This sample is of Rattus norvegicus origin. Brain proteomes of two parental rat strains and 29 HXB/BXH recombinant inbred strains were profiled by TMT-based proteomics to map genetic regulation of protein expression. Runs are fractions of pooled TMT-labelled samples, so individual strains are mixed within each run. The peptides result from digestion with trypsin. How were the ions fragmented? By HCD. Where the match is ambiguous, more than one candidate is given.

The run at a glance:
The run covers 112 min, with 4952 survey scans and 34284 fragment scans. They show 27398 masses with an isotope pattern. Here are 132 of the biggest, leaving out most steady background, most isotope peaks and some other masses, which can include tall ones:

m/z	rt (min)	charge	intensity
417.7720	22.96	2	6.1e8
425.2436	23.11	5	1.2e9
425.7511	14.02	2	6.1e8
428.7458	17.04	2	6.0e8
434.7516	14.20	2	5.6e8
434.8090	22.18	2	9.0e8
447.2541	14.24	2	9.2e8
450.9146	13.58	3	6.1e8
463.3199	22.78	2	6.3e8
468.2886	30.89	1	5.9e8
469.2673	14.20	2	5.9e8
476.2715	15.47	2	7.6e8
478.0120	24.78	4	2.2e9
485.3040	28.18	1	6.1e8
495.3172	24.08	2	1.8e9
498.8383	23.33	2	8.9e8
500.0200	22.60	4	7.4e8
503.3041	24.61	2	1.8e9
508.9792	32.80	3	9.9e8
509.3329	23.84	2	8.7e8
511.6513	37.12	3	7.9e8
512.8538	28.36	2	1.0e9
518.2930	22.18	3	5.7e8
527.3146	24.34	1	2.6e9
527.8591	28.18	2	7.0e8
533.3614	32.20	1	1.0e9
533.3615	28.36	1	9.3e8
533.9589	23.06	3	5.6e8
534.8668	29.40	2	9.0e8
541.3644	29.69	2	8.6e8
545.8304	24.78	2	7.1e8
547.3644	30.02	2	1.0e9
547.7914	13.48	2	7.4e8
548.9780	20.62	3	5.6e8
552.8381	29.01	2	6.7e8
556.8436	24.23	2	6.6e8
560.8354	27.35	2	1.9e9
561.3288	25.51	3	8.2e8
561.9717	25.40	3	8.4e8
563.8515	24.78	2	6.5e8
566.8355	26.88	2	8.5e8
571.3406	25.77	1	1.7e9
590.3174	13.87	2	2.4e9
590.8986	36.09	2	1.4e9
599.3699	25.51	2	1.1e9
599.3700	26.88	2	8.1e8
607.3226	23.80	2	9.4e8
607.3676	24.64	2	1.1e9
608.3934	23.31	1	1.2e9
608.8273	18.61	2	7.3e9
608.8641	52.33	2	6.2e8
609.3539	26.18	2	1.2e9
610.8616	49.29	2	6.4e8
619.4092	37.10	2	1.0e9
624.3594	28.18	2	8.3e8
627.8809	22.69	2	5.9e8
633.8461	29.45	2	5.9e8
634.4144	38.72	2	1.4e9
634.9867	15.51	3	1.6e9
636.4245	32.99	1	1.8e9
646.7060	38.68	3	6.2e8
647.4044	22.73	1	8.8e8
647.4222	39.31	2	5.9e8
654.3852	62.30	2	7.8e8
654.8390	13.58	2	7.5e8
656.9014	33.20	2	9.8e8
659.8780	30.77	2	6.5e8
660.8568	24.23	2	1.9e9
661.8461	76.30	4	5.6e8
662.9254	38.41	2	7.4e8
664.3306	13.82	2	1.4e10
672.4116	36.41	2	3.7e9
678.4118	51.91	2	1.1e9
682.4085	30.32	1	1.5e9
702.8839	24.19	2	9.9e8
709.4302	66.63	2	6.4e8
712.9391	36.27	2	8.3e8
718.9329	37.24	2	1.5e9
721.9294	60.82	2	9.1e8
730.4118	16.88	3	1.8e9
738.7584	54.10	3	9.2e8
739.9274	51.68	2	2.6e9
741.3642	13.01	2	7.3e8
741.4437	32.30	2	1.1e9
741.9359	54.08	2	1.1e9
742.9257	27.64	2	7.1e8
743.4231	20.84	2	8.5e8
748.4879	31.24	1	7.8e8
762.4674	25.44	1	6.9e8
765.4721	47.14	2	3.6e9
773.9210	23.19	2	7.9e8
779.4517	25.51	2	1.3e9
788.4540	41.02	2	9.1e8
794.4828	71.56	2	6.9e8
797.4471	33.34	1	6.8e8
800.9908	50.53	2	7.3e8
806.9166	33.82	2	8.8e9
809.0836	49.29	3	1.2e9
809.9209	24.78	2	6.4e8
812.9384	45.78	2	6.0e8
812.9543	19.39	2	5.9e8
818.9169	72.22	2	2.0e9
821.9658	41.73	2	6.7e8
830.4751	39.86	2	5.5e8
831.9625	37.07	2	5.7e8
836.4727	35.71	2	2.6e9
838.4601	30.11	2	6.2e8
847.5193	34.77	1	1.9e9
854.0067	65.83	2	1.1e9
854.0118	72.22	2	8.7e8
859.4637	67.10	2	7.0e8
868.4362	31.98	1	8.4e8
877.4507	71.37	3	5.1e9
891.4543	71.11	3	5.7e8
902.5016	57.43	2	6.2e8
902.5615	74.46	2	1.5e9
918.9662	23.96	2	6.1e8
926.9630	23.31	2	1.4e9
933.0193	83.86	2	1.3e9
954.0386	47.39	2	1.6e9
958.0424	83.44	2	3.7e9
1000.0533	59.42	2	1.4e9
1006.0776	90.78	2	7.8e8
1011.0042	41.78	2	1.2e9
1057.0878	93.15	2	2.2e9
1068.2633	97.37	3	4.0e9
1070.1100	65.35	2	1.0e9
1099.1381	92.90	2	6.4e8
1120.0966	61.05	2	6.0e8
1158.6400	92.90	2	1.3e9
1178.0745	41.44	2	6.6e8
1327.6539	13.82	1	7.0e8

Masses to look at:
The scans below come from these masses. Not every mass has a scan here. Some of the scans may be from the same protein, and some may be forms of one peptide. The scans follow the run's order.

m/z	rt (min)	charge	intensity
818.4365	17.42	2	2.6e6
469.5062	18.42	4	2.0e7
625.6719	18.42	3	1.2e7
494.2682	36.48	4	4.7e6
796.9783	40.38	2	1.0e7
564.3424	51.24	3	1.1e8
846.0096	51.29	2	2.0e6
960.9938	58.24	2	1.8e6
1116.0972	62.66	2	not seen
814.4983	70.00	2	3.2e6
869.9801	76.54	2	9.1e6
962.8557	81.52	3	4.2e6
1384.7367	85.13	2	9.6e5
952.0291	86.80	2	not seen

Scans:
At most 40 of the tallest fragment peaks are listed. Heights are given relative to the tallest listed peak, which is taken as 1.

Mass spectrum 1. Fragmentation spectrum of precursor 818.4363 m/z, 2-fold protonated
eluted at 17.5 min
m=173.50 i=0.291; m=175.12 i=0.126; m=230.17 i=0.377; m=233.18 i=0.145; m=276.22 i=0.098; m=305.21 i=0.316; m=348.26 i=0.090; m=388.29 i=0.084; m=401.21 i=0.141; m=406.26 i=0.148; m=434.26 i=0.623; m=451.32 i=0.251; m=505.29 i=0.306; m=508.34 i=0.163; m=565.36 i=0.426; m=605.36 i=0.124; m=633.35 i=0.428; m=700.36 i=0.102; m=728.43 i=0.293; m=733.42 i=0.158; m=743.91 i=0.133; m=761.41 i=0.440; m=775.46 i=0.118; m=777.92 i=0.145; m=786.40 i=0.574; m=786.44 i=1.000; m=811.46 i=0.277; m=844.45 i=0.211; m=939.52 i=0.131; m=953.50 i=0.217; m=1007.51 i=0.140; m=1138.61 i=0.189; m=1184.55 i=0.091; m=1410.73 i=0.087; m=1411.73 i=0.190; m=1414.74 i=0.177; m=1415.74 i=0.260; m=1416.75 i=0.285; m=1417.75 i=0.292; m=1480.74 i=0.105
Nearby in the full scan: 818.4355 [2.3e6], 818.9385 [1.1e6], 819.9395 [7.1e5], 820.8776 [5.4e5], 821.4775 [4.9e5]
Assigned peaks: 305.21 = cleaved tag, 406.26 = a1, 434.26 = b1, 451.32 = y1, 505.29 = b2, 508.34 = y2, 565.36 = y3, 605.36 = a3, 633.35 = b3, 728.43 = y4, 733.42 = a4, 761.41 = b4, 786.44 = precursor-CH4SO++, 811.46 = y5-CH4SO, 844.45 = b5-CH4SO, 939.52 = y6-CH4SO, 1007.51 = b6-CH4SO, 1138.61 = y8-CH4SO
Peptide candidates:
#1 (tmtpro)-EAQQM(ox)YGGK(tmtpro)	very strong, 99%
Source protein: Prostaglandin E synthase 2 (Ptges2, D4AE56)

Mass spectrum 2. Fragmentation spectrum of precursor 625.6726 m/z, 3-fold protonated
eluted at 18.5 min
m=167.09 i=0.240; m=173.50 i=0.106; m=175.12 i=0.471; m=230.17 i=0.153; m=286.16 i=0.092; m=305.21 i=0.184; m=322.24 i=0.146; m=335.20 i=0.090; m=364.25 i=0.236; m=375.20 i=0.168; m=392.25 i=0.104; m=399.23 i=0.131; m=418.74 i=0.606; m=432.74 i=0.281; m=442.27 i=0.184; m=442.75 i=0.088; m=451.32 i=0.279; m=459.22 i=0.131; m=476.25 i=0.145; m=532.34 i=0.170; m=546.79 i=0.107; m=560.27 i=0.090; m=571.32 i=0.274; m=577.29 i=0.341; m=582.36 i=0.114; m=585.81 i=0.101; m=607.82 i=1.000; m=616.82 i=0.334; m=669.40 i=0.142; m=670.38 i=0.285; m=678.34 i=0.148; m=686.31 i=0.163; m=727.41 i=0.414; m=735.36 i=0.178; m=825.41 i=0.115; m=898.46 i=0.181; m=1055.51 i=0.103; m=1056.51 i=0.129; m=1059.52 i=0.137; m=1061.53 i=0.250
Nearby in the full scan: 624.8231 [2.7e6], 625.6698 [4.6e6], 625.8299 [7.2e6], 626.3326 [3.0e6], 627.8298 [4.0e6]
Assigned peaks: 286.16 = b2++, 305.21 = cleaved tag, 335.20 = y3++, 432.74 = b5++, 442.27 = b1, 451.32 = y1, 546.79 = b7++, 571.32 = b2, 582.36 = y2, 669.40 = y3, 670.38 = b3, 727.41 = b4, 898.46 = y5
Peptide candidates:
#1 (tmtpro)-HEVGHIDNSMK(tmtpro)	very strong, 99%
Source protein: Endoplasmic reticulum-Golgi intermediate compartment protein (Ergic1, A0ABK0LBR7)

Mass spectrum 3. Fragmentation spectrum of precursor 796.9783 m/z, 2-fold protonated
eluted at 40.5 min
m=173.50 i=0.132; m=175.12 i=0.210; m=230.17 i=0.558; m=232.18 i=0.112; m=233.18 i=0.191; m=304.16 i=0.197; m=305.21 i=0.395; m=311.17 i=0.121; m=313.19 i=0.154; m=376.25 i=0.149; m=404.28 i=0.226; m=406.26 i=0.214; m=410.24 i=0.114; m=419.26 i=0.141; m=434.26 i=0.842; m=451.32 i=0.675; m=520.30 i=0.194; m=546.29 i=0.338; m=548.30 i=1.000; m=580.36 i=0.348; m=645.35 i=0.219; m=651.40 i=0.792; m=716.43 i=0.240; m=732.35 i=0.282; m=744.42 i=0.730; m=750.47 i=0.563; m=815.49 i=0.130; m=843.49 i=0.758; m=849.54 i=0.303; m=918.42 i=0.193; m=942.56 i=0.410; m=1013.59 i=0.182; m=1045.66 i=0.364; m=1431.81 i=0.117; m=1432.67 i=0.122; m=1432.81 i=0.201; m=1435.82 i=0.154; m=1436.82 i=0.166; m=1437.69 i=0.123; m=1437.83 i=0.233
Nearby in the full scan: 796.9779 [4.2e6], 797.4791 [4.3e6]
Assigned peaks: 305.21 = cleaved tag, 311.17 = internal NPV, 406.26 = a1, 410.24 = internal NPVV, 434.26 = b1, 451.32 = y1, 520.30 = a2, 548.30 = b2, 580.36 = y2, 645.35 = b3, 651.40 = y3, 716.43 = a4, 744.42 = b4, 750.47 = y4, 815.49 = a5, 843.49 = b5, 849.54 = y5, 942.56 = b6, 1013.59 = b7, 1045.66 = y7
Peptide candidates:
#1 (tmtpro)-ENPVVVAEK(tmtpro)	very strong, 99%
Source protein: AN1-type zinc finger protein 5 (Zfand5, B5DF11)

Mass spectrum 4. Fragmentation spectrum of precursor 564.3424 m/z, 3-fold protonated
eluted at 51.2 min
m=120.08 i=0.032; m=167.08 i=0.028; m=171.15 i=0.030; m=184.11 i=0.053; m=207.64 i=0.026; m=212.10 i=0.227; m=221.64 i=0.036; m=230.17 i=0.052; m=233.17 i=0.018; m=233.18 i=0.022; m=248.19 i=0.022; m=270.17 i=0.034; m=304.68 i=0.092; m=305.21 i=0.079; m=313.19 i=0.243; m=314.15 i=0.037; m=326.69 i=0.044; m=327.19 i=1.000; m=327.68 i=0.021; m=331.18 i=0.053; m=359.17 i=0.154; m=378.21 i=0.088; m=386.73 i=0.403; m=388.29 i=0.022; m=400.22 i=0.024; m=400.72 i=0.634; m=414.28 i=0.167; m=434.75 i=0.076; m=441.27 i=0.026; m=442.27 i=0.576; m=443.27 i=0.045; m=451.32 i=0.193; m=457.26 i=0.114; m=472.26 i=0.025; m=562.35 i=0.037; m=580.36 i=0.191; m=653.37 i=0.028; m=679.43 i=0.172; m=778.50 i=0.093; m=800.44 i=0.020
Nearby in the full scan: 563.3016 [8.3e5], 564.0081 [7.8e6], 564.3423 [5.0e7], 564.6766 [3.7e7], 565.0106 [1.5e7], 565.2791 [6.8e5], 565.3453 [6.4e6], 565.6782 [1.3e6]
Assigned peaks: 120.08 = imm F, 184.11 = internal PN-CO, 212.10 = internal PN, 221.64 = b1++, 270.17 = b2++, 305.21 = cleaved tag, 327.19 = b3++, 359.17 = internal PNF, 400.72 = b4++, 414.28 = a1, 441.27 = internal LVVE, 442.27 = b1, 451.32 = y1, 457.26 = b5++, 472.26 = internal PNFL, 562.35 = y2-H2O, 580.36 = y2, 653.37 = b3, 679.43 = y3, 778.50 = y4, 800.44 = b4
Peptide candidates:
#1 (tmtpro)-HPNFLVVEK(tmtpro)	very strong, 99%
Source protein: V-type proton ATPase subunit F (Atp6v1f, P50408)

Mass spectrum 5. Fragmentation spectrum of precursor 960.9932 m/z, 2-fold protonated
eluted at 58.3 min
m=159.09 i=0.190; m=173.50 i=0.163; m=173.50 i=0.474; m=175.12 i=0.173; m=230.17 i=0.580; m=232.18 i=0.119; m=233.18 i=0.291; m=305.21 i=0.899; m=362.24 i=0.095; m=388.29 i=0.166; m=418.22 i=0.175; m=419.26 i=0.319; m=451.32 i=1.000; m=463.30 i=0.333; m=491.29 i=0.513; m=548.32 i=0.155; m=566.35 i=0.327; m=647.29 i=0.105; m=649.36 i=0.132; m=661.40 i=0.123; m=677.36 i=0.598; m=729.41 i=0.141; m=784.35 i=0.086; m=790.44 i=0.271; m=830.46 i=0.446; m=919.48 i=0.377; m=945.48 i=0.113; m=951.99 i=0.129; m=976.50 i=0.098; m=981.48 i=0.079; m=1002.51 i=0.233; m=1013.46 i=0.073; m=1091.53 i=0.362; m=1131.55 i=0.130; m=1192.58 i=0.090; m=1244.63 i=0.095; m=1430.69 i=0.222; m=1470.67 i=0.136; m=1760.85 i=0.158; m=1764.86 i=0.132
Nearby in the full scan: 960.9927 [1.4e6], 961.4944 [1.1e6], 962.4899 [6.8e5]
Assigned peaks: 159.09 = imm W, 305.21 = cleaved tag, 451.32 = y1, 463.30 = a1, 491.29 = b1, 548.32 = b2, 566.35 = y2, 649.36 = a3, 677.36 = b3, 729.41 = y3, 790.44 = b4, 830.46 = y4, 919.48 = b5, 945.48 = y5, 951.99 = precursor-H2O++, 976.50 = b6, 1002.51 = y6, 1091.53 = b7, 1131.55 = y7, 1192.58 = b8, 1244.63 = y8, 1430.69 = y10, 1470.67 = b10
Peptide candidates:
#1 (tmtpro)-WGELEGDTYDK(tmtpro)	very strong, 99%
Source protein: 5-cytosine rRNA methyltransferase NSUN4 (Nsun4, D4A099)

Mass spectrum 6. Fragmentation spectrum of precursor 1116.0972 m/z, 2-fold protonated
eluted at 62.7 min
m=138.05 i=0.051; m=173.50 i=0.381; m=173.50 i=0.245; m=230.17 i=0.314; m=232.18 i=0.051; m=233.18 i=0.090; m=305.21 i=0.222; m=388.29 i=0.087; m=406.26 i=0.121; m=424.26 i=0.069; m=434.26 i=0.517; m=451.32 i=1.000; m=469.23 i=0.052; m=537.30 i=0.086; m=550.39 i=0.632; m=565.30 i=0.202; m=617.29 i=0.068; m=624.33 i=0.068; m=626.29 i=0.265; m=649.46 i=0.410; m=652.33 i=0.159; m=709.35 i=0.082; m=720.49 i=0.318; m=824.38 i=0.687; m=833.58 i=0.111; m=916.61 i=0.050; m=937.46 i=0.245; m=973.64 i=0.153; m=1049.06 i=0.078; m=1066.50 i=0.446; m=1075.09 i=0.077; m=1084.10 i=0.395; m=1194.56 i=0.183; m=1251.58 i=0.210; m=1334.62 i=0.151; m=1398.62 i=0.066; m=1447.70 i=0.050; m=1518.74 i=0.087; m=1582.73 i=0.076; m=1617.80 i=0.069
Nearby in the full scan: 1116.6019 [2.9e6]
Assigned peaks: 305.21 = cleaved tag, 406.26 = a1, 434.26 = b1, 451.32 = y1, 537.30 = a2, 550.39 = y2, 565.30 = b2, 624.33 = a3, 649.46 = y3, 652.33 = b3, 709.35 = b4, 720.49 = y4, 824.38 = b5, 833.58 = y5, 916.61 = y6-CH4SO, 937.46 = b6, 973.64 = y7-CH4SO, 1066.50 = b7, 1084.10 = precursor-CH4SO++, 1194.56 = b8, 1251.58 = b9, 1334.62 = b10-CH4SO, 1398.62 = b10, 1447.70 = b11-CH4SO, 1518.74 = b12-CH4SO, 1582.73 = b12, 1617.80 = b13-CH4SO
Peptide candidates:
#1 (tmtpro)-EMSGDLEQGM(ox)LAVVK(tmtpro)	very strong, 99%
Source protein: Annexin (Anxa11, F7FLB7)

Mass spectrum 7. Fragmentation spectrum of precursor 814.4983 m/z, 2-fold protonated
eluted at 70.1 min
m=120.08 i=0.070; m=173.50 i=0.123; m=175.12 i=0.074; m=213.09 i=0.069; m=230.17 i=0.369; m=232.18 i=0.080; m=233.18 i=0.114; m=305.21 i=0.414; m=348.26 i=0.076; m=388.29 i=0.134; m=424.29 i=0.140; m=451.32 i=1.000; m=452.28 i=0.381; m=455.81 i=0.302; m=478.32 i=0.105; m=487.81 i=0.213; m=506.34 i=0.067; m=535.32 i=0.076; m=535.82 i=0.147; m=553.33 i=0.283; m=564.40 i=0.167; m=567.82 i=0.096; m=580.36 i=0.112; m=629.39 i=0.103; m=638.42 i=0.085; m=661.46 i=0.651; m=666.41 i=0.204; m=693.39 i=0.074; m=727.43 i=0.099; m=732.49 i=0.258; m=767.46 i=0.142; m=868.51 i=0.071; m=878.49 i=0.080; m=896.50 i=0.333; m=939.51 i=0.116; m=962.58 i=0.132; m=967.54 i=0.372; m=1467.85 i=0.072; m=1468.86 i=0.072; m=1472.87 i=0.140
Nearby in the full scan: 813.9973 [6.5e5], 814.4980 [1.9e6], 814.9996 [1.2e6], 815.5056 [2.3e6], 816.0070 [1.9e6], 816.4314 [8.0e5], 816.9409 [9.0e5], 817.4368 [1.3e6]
Assigned peaks: 120.08 = imm F, 305.21 = cleaved tag, 424.29 = a1, 451.32 = y1, 452.28 = b1, 535.32 = b2-H2O, 553.33 = b2, 564.40 = y2, 638.42 = a3, 661.46 = y3, 666.41 = b3, 732.49 = y4, 767.46 = b4, 868.51 = a5, 878.49 = b5-H2O, 896.50 = b5, 962.58 = y6, 967.54 = b6
Peptide candidates:
#1 (tmtpro)-FTITEAPIK(tmtpro)	very strong, 99%
Source protein: Complement component C9 (C9, Q62930)

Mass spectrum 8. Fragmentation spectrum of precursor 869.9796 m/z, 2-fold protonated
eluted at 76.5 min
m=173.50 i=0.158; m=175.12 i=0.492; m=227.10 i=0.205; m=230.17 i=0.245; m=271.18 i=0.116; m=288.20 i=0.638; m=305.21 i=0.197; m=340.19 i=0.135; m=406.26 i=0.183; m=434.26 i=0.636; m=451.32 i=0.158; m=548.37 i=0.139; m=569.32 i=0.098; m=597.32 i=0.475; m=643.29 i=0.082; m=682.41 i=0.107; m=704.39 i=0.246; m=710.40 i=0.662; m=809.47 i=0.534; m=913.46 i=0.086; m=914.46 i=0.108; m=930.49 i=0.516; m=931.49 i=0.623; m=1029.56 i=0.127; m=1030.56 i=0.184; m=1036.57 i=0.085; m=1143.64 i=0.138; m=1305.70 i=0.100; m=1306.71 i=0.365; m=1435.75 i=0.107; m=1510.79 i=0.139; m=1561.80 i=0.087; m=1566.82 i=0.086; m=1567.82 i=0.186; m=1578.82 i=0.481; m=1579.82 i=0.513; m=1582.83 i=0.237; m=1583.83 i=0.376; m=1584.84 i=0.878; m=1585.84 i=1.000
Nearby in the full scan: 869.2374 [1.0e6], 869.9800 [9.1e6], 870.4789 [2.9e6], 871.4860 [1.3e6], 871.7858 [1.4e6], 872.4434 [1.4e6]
Assigned peaks: 175.12 = y1, 227.10 = internal PE, 271.18 = y2-NH3, 288.20 = y2, 305.21 = cleaved tag, 340.19 = internal PEL, 406.26 = a1, 434.26 = b1, 569.32 = a2, 597.32 = b2, 643.29 = internal PELSSE, 682.41 = a3, 704.39 = y6, 710.40 = b3, 809.47 = b4, 913.46 = y8-NH3, 930.49 = y8, 1029.56 = y9, 1305.70 = y11
Peptide candidates:
#1 (tmtpro)-EYLVPELSSEIR	very strong, 99%
Source protein: Glutamyl-tRNA(Gln) amidotransferase subunit A, mitochondrial (Qrsl1, Q5FWT5)

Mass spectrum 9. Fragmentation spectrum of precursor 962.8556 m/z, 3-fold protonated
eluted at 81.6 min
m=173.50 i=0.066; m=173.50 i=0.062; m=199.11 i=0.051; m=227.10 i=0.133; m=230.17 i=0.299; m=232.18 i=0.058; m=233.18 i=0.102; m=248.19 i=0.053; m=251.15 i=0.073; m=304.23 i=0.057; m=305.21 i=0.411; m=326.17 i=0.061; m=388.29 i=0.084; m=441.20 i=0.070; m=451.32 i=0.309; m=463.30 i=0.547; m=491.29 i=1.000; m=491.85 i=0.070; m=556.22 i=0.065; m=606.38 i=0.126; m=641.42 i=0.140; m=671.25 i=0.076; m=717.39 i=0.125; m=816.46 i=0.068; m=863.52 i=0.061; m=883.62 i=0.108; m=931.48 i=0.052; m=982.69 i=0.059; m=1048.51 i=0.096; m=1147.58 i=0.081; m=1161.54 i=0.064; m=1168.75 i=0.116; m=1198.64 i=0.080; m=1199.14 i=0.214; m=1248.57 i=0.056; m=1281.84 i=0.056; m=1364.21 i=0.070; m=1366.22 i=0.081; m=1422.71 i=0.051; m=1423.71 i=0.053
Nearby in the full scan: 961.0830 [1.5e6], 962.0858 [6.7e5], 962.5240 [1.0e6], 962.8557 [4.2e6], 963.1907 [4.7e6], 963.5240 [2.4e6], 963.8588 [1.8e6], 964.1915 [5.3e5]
Assigned peaks: 199.11 = internal PE-CO, 227.10 = internal PE, 305.21 = cleaved tag, 326.17 = internal PEV, 441.20 = internal PEVD, 451.32 = y1, 463.30 = a1, 491.29 = b1, 491.85 = y3++, 556.22 = internal PEVDD, 641.42 = y6++, 671.25 = internal PEVDDD, 717.39 = b3, 816.46 = b4, 863.52 = y10++, 883.62 = y2, 931.48 = b5, 982.69 = y3, 1161.54 = b7, 1168.75 = y5, 1198.64 = y16++, 1199.14 = y16++ iso1, 1248.57 = b8, 1281.84 = y6
Peptide candidates:
#1 (tmtpro)-WPEVDDDSIEDLGEVK(tmtpro)K(tmtpro)	very strong, 99%
Source protein: Density-regulated protein (Denr, B0BNB2)

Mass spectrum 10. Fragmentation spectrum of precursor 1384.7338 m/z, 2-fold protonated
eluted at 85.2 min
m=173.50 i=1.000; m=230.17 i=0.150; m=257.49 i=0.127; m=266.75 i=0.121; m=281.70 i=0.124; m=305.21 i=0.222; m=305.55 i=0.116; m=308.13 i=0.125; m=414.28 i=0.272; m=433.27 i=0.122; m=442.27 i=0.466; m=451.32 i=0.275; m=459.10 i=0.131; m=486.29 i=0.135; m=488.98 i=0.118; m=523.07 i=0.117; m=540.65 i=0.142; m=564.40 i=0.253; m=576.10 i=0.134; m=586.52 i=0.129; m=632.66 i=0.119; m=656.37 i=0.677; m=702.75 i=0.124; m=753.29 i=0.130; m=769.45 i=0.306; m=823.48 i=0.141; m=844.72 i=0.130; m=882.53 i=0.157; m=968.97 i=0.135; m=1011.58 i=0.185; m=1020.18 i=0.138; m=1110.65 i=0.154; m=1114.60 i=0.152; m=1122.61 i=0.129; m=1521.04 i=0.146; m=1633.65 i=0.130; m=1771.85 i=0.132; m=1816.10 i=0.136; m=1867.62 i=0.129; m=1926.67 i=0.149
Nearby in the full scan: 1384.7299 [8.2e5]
Assigned peaks: 305.21 = cleaved tag, 414.28 = a1, 442.27 = b1, 451.32 = y1, 564.40 = y2, 656.37 = b3, 769.45 = b4, 823.48 = y5, 882.53 = b5, 1011.58 = b6, 1110.65 = b7, 1114.60 = y8
Peptide candidates:
#1 (tmtpro)-HVDLLEVAQETDGFSGSDLK(tmtpro)	very strong, 99%
Source protein: Outer mitochondrial transmembrane helix translocase (Atad1, Q505J9)

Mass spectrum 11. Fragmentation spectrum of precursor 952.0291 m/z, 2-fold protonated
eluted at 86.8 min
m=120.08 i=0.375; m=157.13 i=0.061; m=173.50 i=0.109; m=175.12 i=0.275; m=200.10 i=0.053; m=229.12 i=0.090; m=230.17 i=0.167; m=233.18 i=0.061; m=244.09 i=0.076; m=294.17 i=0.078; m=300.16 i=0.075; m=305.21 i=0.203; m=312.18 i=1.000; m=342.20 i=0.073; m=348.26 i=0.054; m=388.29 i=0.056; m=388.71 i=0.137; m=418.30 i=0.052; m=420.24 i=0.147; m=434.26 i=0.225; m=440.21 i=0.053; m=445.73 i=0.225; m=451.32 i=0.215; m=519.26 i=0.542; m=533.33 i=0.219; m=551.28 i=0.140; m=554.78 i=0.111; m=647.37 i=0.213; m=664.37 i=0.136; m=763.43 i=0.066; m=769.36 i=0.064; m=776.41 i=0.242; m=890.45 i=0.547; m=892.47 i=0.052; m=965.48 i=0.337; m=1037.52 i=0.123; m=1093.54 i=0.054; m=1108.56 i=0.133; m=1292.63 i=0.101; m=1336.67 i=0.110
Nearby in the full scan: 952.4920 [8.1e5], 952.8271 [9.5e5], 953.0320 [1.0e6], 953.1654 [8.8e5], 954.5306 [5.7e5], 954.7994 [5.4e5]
Assigned peaks: 305.21 = cleaved tag, 420.24 = b1, 451.32 = y1, 551.28 = b2, 664.37 = b3, 763.43 = b4, 892.47 = b5
Peptide candidates:
#1 (tmtpro)-DMIVETLNTMK(tmtpro)	strong, 90%
Source protein: Dual serine/threonine and tyrosine protein kinase (Dstyk, Q6XUX2)

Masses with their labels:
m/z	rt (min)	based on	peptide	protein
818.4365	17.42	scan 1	(tmtpro)-EAQQM(ox)YGGK(tmtpro)	Ptges2
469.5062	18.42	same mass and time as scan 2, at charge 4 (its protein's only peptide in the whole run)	(tmtpro)-HEVGHIDNSMK(tmtpro)	Ergic1 (rests on one peptide)
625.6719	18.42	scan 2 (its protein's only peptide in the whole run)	(tmtpro)-HEVGHIDNSMK(tmtpro)	Ergic1 (rests on one peptide)
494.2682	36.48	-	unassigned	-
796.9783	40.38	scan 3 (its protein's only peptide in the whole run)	(tmtpro)-ENPVVVAEK(tmtpro)	Zfand5 (rests on one peptide)
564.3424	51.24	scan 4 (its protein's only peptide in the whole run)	(tmtpro)-HPNFLVVEK(tmtpro)	Atp6v1f (rests on one peptide)
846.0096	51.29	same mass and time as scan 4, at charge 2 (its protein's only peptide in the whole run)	(tmtpro)-HPNFLVVEK(tmtpro)	Atp6v1f (rests on one peptide)
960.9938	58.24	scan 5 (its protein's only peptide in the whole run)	(tmtpro)-WGELEGDTYDK(tmtpro)	Nsun4 (rests on one peptide)
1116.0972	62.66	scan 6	(tmtpro)-EMSGDLEQGM(ox)LAVVK(tmtpro)	Anxa11
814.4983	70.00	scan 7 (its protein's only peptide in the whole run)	(tmtpro)-FTITEAPIK(tmtpro)	C9 (rests on one peptide)
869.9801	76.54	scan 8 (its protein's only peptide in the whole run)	(tmtpro)-EYLVPELSSEIR	Qrsl1 (rests on one peptide)
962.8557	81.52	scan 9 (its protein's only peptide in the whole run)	(tmtpro)-WPEVDDDSIEDLGEVK(tmtpro)K(tmtpro)	Denr (rests on one peptide)
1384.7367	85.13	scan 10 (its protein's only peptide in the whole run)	(tmtpro)-HVDLLEVAQETDGFSGSDLK(tmtpro)	Atad1 (rests on one peptide)
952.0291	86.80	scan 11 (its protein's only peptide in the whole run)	(tmtpro)-DMIVETLNTMK(tmtpro)	Dstyk (rests on one peptide)